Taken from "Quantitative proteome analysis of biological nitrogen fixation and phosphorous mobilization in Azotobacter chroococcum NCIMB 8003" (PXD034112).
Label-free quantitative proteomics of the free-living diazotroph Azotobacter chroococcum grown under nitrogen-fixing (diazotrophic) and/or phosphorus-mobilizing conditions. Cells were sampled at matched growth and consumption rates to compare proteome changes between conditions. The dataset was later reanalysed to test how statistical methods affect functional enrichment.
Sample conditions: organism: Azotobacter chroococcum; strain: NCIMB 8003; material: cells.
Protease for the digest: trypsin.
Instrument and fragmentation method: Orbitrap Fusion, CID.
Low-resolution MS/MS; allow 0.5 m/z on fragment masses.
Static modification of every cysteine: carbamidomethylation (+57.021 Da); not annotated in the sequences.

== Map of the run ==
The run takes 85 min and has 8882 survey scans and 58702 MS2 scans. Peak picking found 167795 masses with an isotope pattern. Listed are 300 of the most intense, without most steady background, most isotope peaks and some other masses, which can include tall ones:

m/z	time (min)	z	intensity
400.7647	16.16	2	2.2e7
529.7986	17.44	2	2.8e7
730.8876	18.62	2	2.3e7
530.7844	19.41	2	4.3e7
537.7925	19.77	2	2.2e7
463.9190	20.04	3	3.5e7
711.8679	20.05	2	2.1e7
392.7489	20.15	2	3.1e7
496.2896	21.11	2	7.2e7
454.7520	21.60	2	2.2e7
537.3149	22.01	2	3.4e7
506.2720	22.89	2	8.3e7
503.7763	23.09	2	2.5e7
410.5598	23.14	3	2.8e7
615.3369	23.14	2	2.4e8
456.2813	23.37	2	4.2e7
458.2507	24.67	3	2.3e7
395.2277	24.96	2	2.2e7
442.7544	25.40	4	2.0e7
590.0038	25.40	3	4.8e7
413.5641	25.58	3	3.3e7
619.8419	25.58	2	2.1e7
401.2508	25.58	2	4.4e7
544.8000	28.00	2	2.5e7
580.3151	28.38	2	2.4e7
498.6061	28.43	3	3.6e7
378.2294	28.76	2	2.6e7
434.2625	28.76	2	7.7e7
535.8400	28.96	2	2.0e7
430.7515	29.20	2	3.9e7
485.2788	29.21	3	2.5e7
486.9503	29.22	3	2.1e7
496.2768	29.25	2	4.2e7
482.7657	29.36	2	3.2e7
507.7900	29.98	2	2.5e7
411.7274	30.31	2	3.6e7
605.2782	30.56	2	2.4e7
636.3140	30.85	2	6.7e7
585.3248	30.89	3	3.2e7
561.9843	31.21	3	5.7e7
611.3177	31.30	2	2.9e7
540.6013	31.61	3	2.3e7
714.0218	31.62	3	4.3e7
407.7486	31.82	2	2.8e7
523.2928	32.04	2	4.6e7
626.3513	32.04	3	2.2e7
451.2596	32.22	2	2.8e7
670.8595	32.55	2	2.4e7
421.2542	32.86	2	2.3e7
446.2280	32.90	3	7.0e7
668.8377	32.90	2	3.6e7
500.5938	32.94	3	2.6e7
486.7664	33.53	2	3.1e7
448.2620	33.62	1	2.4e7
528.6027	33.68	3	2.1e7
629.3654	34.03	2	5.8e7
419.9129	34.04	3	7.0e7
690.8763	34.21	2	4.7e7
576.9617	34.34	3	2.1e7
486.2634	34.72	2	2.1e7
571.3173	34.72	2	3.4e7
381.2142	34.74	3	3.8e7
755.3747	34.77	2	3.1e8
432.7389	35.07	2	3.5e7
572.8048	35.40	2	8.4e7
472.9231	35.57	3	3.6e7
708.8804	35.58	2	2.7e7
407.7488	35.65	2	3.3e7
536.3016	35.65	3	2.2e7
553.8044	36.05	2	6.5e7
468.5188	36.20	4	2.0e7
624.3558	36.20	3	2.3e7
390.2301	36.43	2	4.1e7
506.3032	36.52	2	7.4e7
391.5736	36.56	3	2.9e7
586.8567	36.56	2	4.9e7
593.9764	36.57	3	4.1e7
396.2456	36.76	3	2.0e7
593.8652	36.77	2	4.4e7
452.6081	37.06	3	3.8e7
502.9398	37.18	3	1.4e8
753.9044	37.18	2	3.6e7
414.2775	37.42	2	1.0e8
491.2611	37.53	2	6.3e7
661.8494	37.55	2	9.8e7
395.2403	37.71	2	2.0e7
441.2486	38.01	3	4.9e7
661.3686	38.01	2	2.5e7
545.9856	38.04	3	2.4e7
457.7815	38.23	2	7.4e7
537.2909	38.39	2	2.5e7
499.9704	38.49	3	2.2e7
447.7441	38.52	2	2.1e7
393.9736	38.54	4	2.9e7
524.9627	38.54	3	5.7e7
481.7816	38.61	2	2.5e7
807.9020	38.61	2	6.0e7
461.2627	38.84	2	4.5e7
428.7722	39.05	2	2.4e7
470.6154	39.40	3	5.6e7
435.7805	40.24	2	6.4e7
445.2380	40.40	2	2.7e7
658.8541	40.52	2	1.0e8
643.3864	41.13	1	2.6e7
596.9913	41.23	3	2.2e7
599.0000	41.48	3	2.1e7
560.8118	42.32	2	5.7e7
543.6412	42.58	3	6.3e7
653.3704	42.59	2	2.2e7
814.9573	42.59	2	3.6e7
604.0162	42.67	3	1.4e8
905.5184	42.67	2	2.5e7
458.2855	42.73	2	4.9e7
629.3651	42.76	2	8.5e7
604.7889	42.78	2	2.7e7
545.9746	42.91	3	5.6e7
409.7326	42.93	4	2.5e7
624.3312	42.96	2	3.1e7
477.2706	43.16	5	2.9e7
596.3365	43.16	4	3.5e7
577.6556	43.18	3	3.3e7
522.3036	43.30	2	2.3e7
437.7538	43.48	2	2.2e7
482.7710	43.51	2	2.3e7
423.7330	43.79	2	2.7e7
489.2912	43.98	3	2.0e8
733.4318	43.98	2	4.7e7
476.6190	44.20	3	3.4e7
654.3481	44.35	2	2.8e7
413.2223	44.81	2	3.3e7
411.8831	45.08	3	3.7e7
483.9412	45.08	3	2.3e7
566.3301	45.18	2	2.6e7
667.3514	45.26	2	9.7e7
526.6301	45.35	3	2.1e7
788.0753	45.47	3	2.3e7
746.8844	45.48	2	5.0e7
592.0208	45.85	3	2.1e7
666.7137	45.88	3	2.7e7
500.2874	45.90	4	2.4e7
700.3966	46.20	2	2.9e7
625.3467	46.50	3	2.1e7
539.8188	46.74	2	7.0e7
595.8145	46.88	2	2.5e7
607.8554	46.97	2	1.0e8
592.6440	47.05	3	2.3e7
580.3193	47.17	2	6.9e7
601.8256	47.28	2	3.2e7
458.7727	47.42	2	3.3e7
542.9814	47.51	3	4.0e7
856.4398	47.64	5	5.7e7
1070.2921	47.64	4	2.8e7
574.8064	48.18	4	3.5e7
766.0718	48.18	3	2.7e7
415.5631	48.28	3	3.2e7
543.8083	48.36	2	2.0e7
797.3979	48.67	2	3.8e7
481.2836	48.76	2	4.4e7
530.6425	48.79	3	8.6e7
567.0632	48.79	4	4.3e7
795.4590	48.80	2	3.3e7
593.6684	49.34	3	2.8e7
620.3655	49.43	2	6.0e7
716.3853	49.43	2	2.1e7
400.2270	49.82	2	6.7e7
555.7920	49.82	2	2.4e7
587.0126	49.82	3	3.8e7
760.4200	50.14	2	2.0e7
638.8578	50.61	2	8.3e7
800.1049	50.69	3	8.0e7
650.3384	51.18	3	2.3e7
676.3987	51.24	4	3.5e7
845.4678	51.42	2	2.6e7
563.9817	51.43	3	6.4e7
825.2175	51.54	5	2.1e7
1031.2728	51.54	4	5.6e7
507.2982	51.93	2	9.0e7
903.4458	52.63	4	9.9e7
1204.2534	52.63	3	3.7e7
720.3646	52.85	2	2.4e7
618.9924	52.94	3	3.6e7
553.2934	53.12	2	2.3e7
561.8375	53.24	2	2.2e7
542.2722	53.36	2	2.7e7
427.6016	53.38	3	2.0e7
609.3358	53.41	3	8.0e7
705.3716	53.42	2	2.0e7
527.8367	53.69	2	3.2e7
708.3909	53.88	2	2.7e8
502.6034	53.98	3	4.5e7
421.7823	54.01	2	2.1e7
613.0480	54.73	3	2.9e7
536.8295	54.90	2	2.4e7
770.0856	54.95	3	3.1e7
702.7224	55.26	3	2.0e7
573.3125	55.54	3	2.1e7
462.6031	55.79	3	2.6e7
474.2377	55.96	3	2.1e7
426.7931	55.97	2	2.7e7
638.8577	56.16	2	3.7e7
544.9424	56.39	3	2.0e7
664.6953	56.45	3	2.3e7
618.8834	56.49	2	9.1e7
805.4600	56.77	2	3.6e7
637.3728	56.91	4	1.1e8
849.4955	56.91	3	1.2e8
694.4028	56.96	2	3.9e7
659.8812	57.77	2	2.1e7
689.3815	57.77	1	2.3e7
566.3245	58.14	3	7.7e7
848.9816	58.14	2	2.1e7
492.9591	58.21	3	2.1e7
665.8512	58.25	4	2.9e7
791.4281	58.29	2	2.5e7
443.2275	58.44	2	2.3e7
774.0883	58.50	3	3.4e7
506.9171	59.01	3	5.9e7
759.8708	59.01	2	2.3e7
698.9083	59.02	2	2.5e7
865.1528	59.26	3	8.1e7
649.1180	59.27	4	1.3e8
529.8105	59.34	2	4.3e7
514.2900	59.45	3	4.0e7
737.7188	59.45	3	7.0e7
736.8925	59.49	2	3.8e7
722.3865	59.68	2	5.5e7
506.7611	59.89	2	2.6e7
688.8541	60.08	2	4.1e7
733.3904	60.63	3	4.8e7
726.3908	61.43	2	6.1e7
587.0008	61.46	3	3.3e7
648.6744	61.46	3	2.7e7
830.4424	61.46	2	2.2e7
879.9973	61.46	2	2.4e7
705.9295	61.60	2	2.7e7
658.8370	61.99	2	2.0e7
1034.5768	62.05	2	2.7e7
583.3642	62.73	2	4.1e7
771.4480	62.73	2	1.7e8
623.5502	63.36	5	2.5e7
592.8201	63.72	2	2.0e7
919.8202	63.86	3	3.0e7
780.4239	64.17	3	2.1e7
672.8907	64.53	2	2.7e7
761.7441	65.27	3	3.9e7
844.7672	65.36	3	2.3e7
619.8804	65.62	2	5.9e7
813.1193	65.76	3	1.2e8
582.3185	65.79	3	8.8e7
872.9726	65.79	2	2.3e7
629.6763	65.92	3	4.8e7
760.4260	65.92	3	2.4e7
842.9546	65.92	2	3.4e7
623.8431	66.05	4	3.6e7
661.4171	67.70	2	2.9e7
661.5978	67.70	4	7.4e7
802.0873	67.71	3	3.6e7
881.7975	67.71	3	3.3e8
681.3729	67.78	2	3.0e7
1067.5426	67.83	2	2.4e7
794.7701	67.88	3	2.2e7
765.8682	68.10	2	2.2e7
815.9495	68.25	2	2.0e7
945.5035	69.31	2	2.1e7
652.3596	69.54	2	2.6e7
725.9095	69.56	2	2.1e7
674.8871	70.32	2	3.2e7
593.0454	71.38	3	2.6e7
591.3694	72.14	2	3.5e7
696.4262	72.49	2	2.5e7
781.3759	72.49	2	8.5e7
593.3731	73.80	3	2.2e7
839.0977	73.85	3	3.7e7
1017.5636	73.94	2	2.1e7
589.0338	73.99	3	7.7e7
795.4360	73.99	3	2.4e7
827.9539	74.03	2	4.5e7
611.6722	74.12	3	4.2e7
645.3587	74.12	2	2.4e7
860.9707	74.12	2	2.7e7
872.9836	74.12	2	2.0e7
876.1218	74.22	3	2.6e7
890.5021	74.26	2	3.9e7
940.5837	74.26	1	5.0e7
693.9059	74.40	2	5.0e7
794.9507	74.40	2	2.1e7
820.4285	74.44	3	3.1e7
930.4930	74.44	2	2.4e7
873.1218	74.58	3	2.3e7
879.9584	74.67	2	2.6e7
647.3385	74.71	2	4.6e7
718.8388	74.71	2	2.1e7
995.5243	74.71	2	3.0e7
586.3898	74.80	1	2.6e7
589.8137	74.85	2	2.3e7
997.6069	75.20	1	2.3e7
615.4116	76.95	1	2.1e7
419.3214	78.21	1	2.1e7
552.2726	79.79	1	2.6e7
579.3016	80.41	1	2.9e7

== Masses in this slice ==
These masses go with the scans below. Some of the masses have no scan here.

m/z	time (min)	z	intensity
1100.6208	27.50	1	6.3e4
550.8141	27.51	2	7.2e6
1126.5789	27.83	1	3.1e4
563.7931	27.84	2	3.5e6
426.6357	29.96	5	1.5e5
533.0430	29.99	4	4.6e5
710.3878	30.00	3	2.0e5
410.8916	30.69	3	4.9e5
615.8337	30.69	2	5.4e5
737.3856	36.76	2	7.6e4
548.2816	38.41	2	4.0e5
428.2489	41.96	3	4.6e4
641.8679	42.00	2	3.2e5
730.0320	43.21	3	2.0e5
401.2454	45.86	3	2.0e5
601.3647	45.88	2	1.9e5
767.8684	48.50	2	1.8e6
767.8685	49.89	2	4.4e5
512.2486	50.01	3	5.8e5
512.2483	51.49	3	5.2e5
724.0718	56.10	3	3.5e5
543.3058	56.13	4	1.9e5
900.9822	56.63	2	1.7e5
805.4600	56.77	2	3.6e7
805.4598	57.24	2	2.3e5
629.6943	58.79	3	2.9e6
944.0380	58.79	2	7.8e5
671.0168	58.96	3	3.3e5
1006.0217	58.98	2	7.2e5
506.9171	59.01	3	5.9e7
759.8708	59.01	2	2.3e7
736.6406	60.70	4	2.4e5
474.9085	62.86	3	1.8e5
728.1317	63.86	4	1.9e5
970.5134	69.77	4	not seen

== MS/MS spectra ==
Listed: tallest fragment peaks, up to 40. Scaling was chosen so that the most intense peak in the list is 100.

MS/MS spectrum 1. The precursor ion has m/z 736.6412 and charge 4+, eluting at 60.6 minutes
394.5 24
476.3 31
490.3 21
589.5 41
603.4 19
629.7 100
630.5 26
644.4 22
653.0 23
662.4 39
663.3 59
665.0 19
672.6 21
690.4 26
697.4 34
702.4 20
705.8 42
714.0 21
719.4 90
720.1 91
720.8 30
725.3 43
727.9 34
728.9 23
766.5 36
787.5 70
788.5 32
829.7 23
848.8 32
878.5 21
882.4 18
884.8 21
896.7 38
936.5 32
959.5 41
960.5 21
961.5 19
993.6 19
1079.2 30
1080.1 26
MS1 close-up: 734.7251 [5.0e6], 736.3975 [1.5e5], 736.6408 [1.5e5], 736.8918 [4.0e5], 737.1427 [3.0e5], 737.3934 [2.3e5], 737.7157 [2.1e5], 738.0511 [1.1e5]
Explained peaks:
ion	m/z
y4	476.3
y5	589.5
y6	690.4
y7	787.5
y7++	394.5
y9	959.5
b14++	829.7
b16+++	629.7
b17+++	662.4
b19++	1079.2
y7 isotope	788.5
y9 isotope	960.5
Proposed peptide: AWHDSSETVKKLQFPMVGDPTLTISR, 90%

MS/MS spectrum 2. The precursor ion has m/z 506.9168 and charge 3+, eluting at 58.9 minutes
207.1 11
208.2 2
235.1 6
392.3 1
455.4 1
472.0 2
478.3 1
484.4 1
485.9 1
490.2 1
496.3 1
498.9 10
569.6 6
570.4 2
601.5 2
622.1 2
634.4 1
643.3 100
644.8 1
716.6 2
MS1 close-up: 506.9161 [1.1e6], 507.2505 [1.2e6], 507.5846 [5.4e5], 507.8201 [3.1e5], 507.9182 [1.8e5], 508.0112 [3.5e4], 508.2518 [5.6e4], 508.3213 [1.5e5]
Explained peaks:
ion	m/z
y10++	569.6
y12++	716.6
b2	235.1
a2	207.1
Proposed peptide: SFFDLEKMESASK, 99%

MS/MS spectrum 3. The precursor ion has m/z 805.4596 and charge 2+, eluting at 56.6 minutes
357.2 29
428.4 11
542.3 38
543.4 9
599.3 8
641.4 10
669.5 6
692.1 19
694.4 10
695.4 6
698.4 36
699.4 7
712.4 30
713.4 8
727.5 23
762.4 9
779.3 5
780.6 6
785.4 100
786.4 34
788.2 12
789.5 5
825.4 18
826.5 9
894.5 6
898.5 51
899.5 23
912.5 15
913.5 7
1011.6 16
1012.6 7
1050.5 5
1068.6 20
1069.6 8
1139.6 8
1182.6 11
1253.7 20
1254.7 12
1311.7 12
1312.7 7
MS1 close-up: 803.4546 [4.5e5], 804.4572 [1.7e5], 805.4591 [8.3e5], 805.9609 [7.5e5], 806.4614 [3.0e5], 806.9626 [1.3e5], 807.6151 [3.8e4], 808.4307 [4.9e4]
Explained peaks:
ion	m/z
y3	357.2
y4	428.4
y5	542.3
y6	641.4
y7	698.4
y8	785.4
y9	898.5
y10	1011.6
y11	1139.6
y12	1254.7
y13	1311.7
y14++	692.1
y15++	727.5
b7	599.3
b8	712.4
b9	825.4
b10	912.5
b12	1068.6
b13	1182.6
b14	1253.7
b8-H2O	694.4
b10-H2O	894.5
b12-H2O	1050.5
y5 isotope	543.4
y7 isotope	699.4
b8 isotope	713.4
y8 isotope	786.4
b9 isotope	826.5
y9 isotope	899.5
b10 isotope	913.5
y10 isotope	1012.6
b12 isotope	1069.6
y13 isotope	1312.7
Proposed peptide: GVAAGDQLISGVNAPIK, 99%

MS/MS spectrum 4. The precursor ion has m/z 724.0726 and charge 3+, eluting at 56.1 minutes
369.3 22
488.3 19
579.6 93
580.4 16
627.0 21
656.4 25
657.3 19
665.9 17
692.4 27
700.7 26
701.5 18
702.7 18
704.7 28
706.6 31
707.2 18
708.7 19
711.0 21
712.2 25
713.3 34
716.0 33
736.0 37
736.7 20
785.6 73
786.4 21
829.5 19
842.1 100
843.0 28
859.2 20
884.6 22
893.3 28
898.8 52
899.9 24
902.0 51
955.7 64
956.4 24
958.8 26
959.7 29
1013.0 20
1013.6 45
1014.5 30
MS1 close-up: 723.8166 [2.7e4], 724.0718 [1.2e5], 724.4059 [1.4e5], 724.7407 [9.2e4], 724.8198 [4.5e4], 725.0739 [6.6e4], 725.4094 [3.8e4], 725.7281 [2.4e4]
Explained peaks:
ion	m/z
y4	488.3
y10	1013.6
y15++	829.5
b3	369.3
b10++	579.6
b14++	736.0
b15++	785.6
b16++	842.1
b17++	898.8
b18++	955.7
b19++	1013.0
b13++ or y6	700.7
y10 isotope	1014.5
Proposed peptide: RPDGSIIRFDGNAAVLLNNK, 99%

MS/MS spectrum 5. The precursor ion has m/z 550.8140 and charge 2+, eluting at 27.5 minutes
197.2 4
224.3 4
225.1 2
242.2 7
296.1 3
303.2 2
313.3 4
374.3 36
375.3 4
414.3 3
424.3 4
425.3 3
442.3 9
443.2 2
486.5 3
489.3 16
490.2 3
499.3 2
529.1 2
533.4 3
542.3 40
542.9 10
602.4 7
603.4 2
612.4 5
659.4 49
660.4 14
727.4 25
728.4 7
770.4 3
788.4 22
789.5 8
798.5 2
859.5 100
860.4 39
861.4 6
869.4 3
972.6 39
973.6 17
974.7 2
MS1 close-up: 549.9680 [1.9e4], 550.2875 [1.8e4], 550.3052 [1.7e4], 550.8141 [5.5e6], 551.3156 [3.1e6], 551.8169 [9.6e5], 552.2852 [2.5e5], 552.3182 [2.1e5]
Explained peaks:
ion	m/z
y3	303.2
y4	374.3
y5	489.3
y6	602.4
y7	659.4
y8	788.4
y9	859.5
y10	972.6
b2	242.2
b3	313.3
b4	442.3
b5	499.3
b6	612.4
b7	727.4
b8	798.5
b9	869.4
b2-H2O	224.3
b3-NH3	296.1
b4-H2O	424.3
a4	414.3
parent-H2O++	542.3
y4 isotope	375.3
b4 isotope	443.2
y5 isotope	490.2
y6 isotope	603.4
y7 isotope	660.4
b7 isotope	728.4
y8 isotope	789.5
y9 isotope	860.4
y10 isotope	973.6
Proposed peptide: KIAEGLDAAGR, 99%

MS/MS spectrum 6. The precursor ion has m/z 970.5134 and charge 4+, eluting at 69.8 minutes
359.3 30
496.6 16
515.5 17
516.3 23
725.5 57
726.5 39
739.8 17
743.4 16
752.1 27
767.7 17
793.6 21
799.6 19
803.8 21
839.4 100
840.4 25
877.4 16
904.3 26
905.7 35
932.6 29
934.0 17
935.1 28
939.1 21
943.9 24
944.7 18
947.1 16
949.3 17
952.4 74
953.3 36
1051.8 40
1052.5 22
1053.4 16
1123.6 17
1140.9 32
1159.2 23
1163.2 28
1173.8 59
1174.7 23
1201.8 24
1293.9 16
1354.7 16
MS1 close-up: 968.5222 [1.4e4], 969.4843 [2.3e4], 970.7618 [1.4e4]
Explained peaks:
ion	m/z
y3	359.3
y5	515.5
y7	725.5
y8	839.4
y9	952.4
y10	1051.8
b10++	496.6
b17++	904.3
b33+++	1140.9
b34+++	1173.8
b23++ or b12-H2O	1201.8
y8 isotope	840.4
y9 isotope	953.3
Proposed peptide: HGNKGVVSVIMPVEDM(ox)PHDANGTPVDIVLNPLGVPSR at M+2, 45%; alternatively HGNKGVVSVIM(ox)PVEDMPHDANGTPVDIVLNPLGVPSR at M+2, 35%; alternatively anything else, 20%
Same sequence; the site is what is uncertain.

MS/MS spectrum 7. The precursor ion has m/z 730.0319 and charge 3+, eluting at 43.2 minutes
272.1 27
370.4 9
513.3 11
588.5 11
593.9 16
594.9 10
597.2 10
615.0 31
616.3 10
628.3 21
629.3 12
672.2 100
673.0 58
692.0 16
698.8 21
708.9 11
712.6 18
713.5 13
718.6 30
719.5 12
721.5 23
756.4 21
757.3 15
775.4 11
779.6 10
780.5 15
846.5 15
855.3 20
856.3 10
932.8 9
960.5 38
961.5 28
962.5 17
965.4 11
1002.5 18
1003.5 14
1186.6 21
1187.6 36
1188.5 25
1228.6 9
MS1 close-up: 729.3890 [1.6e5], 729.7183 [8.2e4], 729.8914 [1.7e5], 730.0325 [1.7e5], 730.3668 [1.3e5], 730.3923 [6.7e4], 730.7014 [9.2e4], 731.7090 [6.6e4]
Explained peaks:
ion	m/z
y4	513.3
y5	628.3
y6	756.4
y7	855.3
y8	1002.5
y10	1228.6
y10++	615.0
b7	775.4
b8	846.5
b9	960.5
b11	1186.6
b11++	593.9
y11++ or b18+++	672.2
y7 isotope	856.3
b9 isotope	961.5
y8 isotope	1003.5
Proposed peptide: RFAELTGANPEFVQDNHSR, 99%

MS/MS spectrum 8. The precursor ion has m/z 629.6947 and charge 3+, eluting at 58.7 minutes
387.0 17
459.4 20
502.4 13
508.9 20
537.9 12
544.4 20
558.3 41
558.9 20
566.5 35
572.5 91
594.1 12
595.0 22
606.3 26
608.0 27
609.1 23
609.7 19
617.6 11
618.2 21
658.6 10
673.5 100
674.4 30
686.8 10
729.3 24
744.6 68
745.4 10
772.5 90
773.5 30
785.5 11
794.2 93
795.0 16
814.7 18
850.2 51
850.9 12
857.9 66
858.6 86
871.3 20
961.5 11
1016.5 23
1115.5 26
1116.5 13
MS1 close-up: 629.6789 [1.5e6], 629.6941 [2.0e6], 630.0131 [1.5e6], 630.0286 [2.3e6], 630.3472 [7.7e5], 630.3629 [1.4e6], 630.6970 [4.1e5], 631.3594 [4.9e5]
Explained peaks:
ion	m/z
y4	459.4
y5	572.5
y6	673.5
y7	772.5
y7++	387.0
y15++	785.5
y16++	850.2
b5	502.4
b10	1016.5
b10++	508.9
b11	1115.5
b11++	558.3
b12++	608.0
b13++	658.6
b16++	814.7
b17++	871.3
y14++ or b7	729.3
y6 isotope	674.4
y7 isotope	773.5
b11 isotope	1116.5
Proposed peptide: TSELAKVDGDVVTLQALK, 99%

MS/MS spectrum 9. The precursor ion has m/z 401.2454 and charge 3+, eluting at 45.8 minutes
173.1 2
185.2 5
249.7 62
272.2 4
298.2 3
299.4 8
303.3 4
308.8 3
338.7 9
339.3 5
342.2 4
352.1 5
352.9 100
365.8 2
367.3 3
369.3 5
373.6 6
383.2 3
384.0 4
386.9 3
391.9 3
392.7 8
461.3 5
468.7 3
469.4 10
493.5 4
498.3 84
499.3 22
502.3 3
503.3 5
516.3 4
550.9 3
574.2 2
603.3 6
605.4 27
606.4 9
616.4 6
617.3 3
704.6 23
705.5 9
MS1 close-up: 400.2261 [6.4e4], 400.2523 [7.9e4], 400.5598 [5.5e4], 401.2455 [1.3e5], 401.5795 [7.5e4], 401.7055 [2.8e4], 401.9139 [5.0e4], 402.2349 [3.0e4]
Explained peaks:
ion	m/z
y2	272.2
y4	498.3
y4++	249.7
y5++	299.4
b6	605.4
b6++	303.3
b7	704.6
b7++	352.9
y3-H2O	383.2
b8-H2O++ or b8-NH3++	392.7
y4 isotope	499.3
b6 isotope	606.4
b7 isotope	705.5
Proposed peptide: AHLGLLVPEPR, 85%; alternatively anything else, 15%

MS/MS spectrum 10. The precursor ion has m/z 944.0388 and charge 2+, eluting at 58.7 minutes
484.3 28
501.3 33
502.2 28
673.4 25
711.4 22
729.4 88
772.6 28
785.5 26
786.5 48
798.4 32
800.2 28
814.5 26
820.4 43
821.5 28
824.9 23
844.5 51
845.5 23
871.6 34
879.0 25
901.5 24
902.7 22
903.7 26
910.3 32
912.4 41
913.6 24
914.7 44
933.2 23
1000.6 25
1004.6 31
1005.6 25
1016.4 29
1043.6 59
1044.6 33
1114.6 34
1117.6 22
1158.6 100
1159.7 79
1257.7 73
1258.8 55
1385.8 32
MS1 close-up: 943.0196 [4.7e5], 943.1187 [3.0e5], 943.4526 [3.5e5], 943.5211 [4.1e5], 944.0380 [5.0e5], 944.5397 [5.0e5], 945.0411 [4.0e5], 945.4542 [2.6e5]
Same neutral mass as scan 8, in a different charge state and at about the same time. Recurring here: scan 8's b10, b16++, y6, y7 and y15++.
Explained peaks:
ion	m/z
y6	673.4
y7	772.6
y8	871.6
y10	1043.6
y11	1158.6
y12	1257.7
y13	1385.8
y15++	785.5
b7	729.4
b8	844.5
b9	901.5
b10	1016.4
b16++	814.5
b5-H2O	484.3
b7-H2O	711.4
b8 isotope	845.5
y10 isotope	1044.6
y11 isotope	1159.7
y12 isotope	1258.8
Proposed peptide: TSELAKVDGDVVTLQALK, 99%

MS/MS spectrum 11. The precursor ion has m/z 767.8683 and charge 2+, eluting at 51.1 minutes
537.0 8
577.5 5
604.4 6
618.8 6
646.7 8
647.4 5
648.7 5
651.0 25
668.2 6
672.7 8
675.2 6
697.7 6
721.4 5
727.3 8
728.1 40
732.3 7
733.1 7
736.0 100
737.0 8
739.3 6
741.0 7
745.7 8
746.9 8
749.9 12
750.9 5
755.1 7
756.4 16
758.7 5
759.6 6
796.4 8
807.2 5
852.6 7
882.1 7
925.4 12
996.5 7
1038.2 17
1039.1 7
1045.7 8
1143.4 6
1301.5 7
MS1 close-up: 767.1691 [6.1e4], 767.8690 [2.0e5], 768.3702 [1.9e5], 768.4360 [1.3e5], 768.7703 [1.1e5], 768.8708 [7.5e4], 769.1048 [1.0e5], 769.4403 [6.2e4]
Explained peaks:
ion	m/z
y6	668.2
y7	796.4
y8	925.4
y9	1038.2
y10++	577.5
y11++	651.0
b6	739.3
b9	1143.4
b11	1301.5
b6-H2O	721.4
b8-H2O	996.5
y9 isotope	1039.1
Proposed peptide: SFFDLEKM(ox)ESASK, 99%

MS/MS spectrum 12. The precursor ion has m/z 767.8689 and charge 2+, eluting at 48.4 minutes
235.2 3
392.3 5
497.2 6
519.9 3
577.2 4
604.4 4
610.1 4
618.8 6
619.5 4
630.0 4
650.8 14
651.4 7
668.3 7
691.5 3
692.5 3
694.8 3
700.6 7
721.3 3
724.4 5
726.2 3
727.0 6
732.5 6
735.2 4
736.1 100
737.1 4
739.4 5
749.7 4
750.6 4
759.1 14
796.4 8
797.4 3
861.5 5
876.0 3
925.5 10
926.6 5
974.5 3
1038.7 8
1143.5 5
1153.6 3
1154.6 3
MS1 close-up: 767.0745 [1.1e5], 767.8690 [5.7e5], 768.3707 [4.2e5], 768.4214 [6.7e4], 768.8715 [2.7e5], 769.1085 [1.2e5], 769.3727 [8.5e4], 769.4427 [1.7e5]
The same precursor as scan 11, but 3 min earlier. Recurring here: that scan's b6, b9, y6, y7, y8, y9 and y11++.
Explained peaks:
ion	m/z
y4	392.3
y6	668.3
y7	796.4
y8	925.5
y9	1038.7
y9++	519.9
y10	1153.6
y11++	650.8
y12++	724.4
b2	235.2
b4	497.2
b6	739.4
b9	1143.5
b6-H2O	721.3
parent-H2O++	759.1
y7 isotope	797.4
y8 isotope	926.6
y10 isotope	1154.6
Proposed peptide: SFFDLEKM(ox)ESASK, 99%

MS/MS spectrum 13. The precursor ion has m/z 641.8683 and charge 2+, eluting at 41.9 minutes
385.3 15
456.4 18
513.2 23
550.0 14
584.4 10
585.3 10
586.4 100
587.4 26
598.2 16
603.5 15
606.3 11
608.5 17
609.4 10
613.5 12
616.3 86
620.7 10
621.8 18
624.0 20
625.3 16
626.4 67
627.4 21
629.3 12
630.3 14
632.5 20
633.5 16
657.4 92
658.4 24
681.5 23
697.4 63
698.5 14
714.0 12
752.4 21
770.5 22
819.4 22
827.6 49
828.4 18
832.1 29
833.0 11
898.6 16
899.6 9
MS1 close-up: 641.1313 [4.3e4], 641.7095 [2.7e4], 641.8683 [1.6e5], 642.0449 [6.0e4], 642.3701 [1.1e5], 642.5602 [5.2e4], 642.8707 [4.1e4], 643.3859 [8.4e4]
Explained peaks:
ion	m/z
y5	586.4
y6	657.4
y7	770.5
y8	827.6
y9	898.6
y11++	550.0
b4	385.3
b5	456.4
b6	513.2
b7	626.4
b8	697.4
b7-H2O	608.5
y5 isotope	587.4
b7 isotope	627.4
y6 isotope	658.4
b8 isotope	698.5
y8 isotope	828.4
y9 isotope	899.6
Proposed peptide: ALAEAGIAPQSVR, 99%

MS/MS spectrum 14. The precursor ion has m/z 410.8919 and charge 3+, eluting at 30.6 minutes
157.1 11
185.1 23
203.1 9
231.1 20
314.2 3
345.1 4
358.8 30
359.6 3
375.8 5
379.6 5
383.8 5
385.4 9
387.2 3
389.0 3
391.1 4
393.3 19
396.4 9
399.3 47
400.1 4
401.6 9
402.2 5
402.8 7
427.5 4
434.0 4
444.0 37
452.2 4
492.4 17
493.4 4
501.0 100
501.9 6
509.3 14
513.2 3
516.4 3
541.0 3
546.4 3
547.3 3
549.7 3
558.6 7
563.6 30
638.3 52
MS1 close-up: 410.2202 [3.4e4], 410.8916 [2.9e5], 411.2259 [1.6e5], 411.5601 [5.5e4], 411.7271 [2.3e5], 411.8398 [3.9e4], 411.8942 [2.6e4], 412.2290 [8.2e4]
Explained peaks:
ion	m/z
y7++	358.8
y9++	444.0
y10++	501.0
b2	231.1
b3	345.1
y3-NH3	385.4
a2	203.1
Proposed peptide: DDNGIGVSAVRK, 90%

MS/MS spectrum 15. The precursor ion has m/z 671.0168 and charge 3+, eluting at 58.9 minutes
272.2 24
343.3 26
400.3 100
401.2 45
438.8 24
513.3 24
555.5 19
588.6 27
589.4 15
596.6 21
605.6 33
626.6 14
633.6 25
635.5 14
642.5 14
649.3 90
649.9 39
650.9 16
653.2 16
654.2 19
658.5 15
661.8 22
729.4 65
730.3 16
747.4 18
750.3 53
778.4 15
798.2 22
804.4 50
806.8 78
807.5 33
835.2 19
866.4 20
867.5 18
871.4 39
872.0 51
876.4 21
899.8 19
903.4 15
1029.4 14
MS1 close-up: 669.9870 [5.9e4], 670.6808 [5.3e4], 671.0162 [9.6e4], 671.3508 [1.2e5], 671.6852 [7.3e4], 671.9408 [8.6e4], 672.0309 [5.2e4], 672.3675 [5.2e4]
Explained peaks:
ion	m/z
y3	343.3
y4	400.3
y5	513.3
y13++	658.5
y18++	899.8
b9	866.4
b15++	750.3
b17++	835.2
y16++ or b16++	806.8
Proposed peptide: NVADAPQAVSESSELLGPAR, 90%

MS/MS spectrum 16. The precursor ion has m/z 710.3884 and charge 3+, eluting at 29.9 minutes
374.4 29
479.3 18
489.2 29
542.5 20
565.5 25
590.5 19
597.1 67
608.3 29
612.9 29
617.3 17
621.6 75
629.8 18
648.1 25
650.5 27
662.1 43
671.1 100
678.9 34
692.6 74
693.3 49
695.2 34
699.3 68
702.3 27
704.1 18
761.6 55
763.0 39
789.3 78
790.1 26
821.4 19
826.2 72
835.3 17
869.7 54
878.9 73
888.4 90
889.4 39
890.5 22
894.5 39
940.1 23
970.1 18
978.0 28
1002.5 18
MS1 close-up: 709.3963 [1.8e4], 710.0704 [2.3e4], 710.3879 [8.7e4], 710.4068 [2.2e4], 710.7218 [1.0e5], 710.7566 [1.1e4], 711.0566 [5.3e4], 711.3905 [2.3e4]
Explained peaks:
ion	m/z
y4	489.2
y7	789.3
y8	888.4
y11++	648.1
y13++	761.6
y14++	826.2
y15++	894.5
y16+++	629.8
b4	479.3
b5	608.3
b7	835.3
b10++	621.6
b11++	671.1
b12++	699.3
b14++	821.4
b15++	878.9
b17++	978.0
y8 isotope	889.4
Proposed peptide: EIVHELNRHIVGQDDAKR, 99%

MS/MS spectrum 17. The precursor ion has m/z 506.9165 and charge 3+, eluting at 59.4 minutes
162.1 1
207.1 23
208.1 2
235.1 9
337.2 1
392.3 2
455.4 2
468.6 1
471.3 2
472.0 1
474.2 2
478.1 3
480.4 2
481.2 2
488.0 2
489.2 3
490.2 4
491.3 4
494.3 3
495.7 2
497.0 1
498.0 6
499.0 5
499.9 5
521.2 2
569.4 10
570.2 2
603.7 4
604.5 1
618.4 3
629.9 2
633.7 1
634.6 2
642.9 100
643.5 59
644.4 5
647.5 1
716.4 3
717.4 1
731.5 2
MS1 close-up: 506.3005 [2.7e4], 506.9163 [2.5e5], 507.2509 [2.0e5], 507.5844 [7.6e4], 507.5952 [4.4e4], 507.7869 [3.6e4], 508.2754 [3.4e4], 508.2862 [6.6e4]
Same precursor as scan 2. The peaks in common include that scan's b2, y10++ and y12++.
Explained peaks:
ion	m/z
y4	392.3
y10++	569.4
y11++	642.9
y12++	716.4
y12+++	478.1
b2	235.1
b8++	499.9
b11++	643.5
a2	207.1
Proposed peptide: SFFDLEKMESASK, 99%

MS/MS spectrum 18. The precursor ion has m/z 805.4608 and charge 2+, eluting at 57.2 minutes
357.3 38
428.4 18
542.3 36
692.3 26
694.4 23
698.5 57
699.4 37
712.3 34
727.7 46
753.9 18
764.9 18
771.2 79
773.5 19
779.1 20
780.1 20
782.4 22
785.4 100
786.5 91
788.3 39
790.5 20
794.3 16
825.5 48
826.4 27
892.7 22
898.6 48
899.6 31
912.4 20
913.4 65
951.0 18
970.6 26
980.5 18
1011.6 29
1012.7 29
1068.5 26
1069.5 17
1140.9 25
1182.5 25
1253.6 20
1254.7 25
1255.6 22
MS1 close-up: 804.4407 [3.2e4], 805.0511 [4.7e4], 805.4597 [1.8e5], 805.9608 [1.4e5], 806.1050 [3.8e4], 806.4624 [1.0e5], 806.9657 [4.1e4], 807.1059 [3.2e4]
Same precursor as scan 3. Shared peaks include that scan's y5, y7, y8, y9, y10, y12, y14++ and y15++.
Explained peaks:
ion	m/z
y3	357.3
y4	428.4
y5	542.3
y7	698.5
y8	785.4
y9	898.6
y10	1011.6
y12	1254.7
y14++	692.3
y15++	727.7
b8	712.3
b9	825.5
b10	912.4
b12	1068.5
b13	1182.5
b14	1253.6
b9 isotope	826.4
y9 isotope	899.6
b12 isotope	1069.5
y12 isotope	1255.6
Proposed peptide: GVAAGDQLISGVNAPIK, 99%

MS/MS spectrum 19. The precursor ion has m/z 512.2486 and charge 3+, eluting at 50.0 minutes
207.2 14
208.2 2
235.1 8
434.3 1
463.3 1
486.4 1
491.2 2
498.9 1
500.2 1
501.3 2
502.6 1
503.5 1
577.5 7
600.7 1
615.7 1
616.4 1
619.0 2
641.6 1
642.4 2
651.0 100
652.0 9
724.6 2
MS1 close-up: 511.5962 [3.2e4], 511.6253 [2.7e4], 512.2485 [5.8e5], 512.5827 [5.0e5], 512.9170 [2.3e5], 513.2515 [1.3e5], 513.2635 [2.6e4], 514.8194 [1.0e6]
The same neutral mass as scan 12, at another charge, but 2 min later. Recurring here: scan 12's b2, y11++ and y12++.
Explained peaks:
ion	m/z
y10++	577.5
y11++	651.0
y12++	724.6
b2	235.1
a2	207.2
Proposed peptide: SFFDLEKM(ox)ESASK, 99%

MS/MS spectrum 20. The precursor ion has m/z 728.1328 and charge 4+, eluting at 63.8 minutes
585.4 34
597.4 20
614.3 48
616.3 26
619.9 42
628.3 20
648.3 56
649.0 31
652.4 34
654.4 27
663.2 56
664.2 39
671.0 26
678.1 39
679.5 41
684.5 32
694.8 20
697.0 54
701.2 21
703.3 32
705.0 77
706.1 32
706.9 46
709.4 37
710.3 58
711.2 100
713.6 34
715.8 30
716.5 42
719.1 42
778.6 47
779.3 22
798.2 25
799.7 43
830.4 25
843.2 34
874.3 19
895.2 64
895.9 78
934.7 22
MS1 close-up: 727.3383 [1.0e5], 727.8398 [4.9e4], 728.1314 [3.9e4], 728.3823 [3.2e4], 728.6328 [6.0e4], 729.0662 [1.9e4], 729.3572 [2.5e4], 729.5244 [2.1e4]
Explained peaks: no assignments
Proposed peptide: none found

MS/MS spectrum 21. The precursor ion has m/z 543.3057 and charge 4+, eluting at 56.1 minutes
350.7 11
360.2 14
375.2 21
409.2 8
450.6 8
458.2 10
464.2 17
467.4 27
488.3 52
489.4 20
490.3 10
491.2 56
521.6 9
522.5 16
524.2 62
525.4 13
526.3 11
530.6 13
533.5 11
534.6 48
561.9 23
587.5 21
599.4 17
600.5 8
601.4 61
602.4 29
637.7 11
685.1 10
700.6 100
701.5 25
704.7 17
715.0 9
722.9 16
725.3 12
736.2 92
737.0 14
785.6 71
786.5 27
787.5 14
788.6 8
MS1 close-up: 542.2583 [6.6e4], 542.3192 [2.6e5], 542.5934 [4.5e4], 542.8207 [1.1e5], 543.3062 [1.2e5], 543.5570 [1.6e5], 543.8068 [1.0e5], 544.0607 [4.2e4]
Same neutral mass as scan 4, at another charge and at about the same time. The peaks in common include scan 4's b14++, b15++ and y4.
Explained peaks:
ion	m/z
y3	375.2
y4	488.3
y5	601.4
b14++	736.2
b14+++	491.2
b15++	785.6
b15+++	524.2
b4-NH3	409.2
b13++ or y6	700.6
y4 isotope	489.4
y5 isotope	602.4
Proposed peptide: RPDGSIIRFDGNAAVLLNNK, 90%

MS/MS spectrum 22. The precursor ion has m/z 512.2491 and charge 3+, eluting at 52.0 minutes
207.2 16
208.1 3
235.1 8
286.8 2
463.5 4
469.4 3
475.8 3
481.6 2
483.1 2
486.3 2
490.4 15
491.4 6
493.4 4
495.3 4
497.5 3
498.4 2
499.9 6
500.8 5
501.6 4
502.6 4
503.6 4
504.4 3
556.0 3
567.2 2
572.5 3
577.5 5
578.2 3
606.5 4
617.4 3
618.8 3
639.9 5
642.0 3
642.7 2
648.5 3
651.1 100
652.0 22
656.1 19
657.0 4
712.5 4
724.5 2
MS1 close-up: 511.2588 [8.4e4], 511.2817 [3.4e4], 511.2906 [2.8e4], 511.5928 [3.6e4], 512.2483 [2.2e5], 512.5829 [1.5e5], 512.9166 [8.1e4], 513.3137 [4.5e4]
The same precursor as scan 19, but 2 min later. Recurring here: scan 19's b2, y10++ and y12++.
Explained peaks:
ion	m/z
y10++	577.5
y12++	724.5
b2	235.1
b9++	572.5
a2	207.2
y11++ or b11++	651.1
Proposed peptide: SFFDLEKM(ox)ESASK, 99%

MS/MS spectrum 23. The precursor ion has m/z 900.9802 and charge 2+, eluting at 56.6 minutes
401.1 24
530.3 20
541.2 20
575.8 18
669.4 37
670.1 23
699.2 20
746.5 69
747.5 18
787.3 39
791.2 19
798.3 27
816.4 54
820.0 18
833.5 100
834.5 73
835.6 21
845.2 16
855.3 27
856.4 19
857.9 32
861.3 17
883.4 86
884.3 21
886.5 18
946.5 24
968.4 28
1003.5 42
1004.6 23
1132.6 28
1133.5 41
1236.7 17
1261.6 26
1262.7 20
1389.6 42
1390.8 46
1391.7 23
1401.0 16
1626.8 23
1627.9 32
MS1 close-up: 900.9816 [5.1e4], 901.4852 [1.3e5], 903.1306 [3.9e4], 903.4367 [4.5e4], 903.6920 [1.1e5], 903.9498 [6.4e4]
Explained peaks:
ion	m/z
y3	401.1
y4	530.3
y6	746.5
y7	833.5
y8	946.5
y9	1003.5
y10	1132.6
y11	1261.6
y12	1389.6
b7	669.4
b8	798.3
b9	855.3
b10	968.4
b16	1626.8
y15++ or y7-NH3	816.4
y6 isotope	747.5
b9 isotope	856.4
y9 isotope	1004.6
y11 isotope	1262.7
Proposed peptide: AVAAVQEEGLSSEELIR, 99%

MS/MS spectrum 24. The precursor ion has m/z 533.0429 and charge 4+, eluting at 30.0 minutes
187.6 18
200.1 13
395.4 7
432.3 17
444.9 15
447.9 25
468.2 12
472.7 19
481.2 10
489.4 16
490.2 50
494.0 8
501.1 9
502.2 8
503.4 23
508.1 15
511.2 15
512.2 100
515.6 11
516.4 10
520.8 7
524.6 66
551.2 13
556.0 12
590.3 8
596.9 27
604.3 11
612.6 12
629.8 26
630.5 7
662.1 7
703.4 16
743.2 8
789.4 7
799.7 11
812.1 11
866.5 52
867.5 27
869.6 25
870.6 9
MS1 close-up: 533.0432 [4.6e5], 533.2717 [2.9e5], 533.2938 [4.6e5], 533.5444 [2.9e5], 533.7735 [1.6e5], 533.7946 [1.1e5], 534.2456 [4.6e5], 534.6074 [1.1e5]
Same neutral mass as scan 16, at another charge and at about the same time. The peaks in common include scan 16's y4, y7 and y16+++.
Explained peaks:
ion	m/z
y3++	187.6
y4	489.4
y5	604.3
y7	789.4
y7++	395.4
y8++	444.9
y13+++	508.1
y14+++	551.2
y15+++	596.9
y16+++	629.8
b11+++	447.9
b5-H2O	590.3
b6-H2O	703.4
b9-H2O++	556.0
b11-H2O++	662.1
b14-H2O++	812.1
b15-H2O++	869.6
Proposed peptide: EIVHELNRHIVGQDDAKR, 99%

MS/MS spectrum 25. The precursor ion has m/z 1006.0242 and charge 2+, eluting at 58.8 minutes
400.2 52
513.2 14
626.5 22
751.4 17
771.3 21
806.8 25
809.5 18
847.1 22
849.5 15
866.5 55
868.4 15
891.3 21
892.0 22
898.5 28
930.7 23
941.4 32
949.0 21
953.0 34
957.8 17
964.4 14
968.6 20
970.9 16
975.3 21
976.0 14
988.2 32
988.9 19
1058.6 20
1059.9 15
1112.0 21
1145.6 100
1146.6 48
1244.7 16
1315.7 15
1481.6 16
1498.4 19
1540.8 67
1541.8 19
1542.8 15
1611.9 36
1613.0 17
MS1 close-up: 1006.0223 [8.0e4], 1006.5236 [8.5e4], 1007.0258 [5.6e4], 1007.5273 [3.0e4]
Explained peaks:
ion	m/z
y6	626.5
y10	1058.6
y11	1145.6
y12	1244.7
y13	1315.7
y15	1540.8
y15++	771.3
y16	1611.9
y16++	806.8
y19++	949.0
b9	866.5
b9-NH3	849.5
b15-NH3	1481.6
y4 or b4	400.2
y11 isotope	1146.6
y15 isotope	1541.8
y16 isotope	1613.0
Proposed peptide: NVADAPQAVSESSELLGPAR, 99%

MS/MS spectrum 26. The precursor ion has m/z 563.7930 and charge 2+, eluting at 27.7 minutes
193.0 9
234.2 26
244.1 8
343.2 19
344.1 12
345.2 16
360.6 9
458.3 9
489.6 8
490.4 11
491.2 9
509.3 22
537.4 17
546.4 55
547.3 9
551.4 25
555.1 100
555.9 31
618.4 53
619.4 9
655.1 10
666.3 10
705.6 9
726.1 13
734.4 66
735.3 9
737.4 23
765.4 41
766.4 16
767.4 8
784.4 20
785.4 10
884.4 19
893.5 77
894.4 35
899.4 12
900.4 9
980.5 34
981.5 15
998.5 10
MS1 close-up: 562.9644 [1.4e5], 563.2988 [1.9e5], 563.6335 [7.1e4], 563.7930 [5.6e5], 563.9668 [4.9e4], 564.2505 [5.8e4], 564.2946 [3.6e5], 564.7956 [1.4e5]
Explained peaks:
ion	m/z
y2	234.2
y4	509.3
y6	784.4
y7	899.4
b3	343.2
b5	618.4
b6	765.4
b7	893.5
b8	980.5
y3-NH3	345.2
a6	737.4
parent-H2O++	555.1
y6 isotope	785.4
b7 isotope	894.4
b8 isotope	981.5
Proposed peptide: ARDFQFQSK, 99%

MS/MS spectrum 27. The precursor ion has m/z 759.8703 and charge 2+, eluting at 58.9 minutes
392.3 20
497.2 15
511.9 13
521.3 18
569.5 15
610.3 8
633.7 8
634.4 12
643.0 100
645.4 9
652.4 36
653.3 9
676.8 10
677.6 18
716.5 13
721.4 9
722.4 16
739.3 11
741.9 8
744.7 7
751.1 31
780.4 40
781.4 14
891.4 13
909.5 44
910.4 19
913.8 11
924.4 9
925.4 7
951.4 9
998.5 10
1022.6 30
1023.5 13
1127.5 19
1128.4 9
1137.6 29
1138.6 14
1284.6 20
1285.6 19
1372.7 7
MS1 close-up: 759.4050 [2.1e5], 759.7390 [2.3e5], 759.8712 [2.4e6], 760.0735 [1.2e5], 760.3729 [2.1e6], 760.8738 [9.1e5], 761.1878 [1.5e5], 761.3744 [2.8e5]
The same neutral mass as scan 17, in a different charge state and at about the same time. The peaks in common include scan 17's y4, y10++, y11++ and y12++.
Explained peaks:
ion	m/z
y4	392.3
y5	521.3
y6	652.4
y7	780.4
y8	909.5
y9	1022.6
y9++	511.9
y10	1137.6
y10++	569.5
y11	1284.6
y11++	643.0
y12++	716.5
b4	497.2
b5	610.3
b6	739.3
b8	998.5
b9	1127.5
b12	1372.7
y8-H2O	891.4
b6-H2O	721.4
parent-H2O++	751.1
y6 isotope	653.3
y7 isotope	781.4
y8 isotope	910.4
y9 isotope	1023.5
b9 isotope	1128.4
y10 isotope	1138.6
Proposed peptide: SFFDLEKMESASK, 99%

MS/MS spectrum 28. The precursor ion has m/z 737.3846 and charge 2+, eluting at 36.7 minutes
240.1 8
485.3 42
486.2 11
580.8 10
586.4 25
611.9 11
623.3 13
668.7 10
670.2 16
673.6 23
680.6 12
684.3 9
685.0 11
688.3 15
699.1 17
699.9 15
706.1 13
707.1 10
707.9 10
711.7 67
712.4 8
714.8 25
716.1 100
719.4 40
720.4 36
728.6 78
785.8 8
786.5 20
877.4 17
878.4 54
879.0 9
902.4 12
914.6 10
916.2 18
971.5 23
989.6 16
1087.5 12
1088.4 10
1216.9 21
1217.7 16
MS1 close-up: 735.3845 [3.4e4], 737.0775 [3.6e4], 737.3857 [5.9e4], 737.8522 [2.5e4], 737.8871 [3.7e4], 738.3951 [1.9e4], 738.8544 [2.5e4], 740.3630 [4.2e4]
Explained peaks:
ion	m/z
y4	485.3
y5	586.4
y7	786.5
y10	1087.5
b6	688.3
b9	989.6
b2-H2O	240.1
b6-H2O	670.2
b9-H2O	971.5
parent-H2O++	728.6
y4 isotope	486.2
Proposed peptide: EKEDADSLTPQLK, 50%; alternatively EKEDADSLTPQIK, 50%
The I/L forms fit the peaks equally well.

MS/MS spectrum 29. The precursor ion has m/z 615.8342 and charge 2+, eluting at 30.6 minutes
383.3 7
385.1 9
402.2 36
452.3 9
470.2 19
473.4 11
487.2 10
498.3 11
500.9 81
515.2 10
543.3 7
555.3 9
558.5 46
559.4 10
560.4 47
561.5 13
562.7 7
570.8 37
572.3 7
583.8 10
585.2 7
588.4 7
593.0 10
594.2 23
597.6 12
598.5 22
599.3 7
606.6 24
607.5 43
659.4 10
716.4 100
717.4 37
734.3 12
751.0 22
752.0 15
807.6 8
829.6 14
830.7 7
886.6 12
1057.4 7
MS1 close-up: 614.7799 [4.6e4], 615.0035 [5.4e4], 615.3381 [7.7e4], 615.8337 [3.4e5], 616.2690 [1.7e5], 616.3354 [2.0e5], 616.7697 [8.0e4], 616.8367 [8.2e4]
Explained peaks:
ion	m/z
y4	473.4
y5	560.4
y6	659.4
y7	716.4
y8	829.6
y9	886.6
y10++	500.9
y11++	558.5
b5	515.2
b6	572.3
y5-NH3	543.3
b4-NH3	385.1
b5-NH3	498.3
b6-NH3	555.3
a5	487.2
y3 or b4	402.2
y5 isotope	561.5
y7 isotope	717.4
y8 isotope	830.7
Proposed peptide: DDNGIGVSAVRK, 99%

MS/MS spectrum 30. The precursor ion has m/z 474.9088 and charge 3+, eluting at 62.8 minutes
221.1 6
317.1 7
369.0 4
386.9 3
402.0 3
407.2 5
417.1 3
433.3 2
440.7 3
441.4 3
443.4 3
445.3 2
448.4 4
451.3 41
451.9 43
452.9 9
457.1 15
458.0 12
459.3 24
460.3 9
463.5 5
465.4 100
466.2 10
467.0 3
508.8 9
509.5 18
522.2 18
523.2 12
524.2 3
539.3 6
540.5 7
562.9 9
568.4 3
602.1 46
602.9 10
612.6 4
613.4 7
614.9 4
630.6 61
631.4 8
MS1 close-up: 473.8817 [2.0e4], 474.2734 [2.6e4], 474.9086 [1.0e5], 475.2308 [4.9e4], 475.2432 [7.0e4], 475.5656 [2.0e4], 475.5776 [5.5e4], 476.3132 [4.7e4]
Explained peaks:
ion	m/z
y3	317.1
y7++	451.3
y8++	508.8
y9++	602.1
y10++	630.6
b2	221.1
b3	407.2
b4	522.2
Proposed peptide: YGWDWRELAAR, 99%

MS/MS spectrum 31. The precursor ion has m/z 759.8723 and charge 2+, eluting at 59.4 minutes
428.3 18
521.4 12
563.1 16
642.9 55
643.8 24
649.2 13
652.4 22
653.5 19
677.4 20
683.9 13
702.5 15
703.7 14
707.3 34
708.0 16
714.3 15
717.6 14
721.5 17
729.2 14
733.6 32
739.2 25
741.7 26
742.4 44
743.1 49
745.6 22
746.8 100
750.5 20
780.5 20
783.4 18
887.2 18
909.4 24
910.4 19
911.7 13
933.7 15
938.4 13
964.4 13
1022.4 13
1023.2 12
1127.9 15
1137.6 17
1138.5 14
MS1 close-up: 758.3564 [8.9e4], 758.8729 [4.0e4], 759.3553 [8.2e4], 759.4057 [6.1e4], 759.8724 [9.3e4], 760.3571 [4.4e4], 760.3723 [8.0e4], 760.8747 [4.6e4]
The same precursor as scan 27. Shared peaks include scan 27's b6, y5, y6, y7, y8, y9, y10 and y11++.
Explained peaks:
ion	m/z
y5	521.4
y6	652.4
y7	780.5
y8	909.4
y9	1022.4
y10	1137.6
y11++	642.9
b6	739.2
y10 isotope	1138.5
Proposed peptide: SFFDLEKMESASK, 99%

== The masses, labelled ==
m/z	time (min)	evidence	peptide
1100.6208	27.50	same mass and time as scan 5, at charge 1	KIAEGLDAAGR
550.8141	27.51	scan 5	KIAEGLDAAGR
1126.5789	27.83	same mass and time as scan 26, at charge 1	ARDFQFQSK
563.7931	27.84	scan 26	ARDFQFQSK
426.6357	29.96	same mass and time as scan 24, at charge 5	EIVHELNRHIVGQDDAKR
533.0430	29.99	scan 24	EIVHELNRHIVGQDDAKR
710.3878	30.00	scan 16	EIVHELNRHIVGQDDAKR
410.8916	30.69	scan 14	DDNGIGVSAVRK
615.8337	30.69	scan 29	DDNGIGVSAVRK
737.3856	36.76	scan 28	EKEDADSLTPQLK (I or L uncertain)
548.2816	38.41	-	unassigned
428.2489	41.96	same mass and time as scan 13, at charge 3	ALAEAGIAPQSVR
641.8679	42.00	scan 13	ALAEAGIAPQSVR
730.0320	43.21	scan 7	RFAELTGANPEFVQDNHSR
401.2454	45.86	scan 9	AHLGLLVPEPR
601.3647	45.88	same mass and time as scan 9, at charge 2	AHLGLLVPEPR
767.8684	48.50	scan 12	SFFDLEKM(ox)ESASK
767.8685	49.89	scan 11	SFFDLEKM(ox)ESASK
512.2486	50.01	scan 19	SFFDLEKM(ox)ESASK
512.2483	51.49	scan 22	SFFDLEKM(ox)ESASK
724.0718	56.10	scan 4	RPDGSIIRFDGNAAVLLNNK
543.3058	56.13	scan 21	RPDGSIIRFDGNAAVLLNNK
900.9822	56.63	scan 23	AVAAVQEEGLSSEELIR
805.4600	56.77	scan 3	GVAAGDQLISGVNAPIK
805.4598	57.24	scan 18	GVAAGDQLISGVNAPIK
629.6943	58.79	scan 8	TSELAKVDGDVVTLQALK
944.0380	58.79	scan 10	TSELAKVDGDVVTLQALK
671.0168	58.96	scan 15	NVADAPQAVSESSELLGPAR
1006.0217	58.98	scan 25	NVADAPQAVSESSELLGPAR
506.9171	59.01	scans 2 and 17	SFFDLEKMESASK
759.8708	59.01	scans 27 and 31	SFFDLEKMESASK
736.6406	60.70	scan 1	AWHDSSETVKKLQFPMVGDPTLTISR
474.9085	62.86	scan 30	YGWDWRELAAR
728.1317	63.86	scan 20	unassigned
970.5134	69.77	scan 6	HGNKGVVSVIMPVEDM(ox)PHDANGTPVDIVLNPLGVPSR at M+2 (only a guess)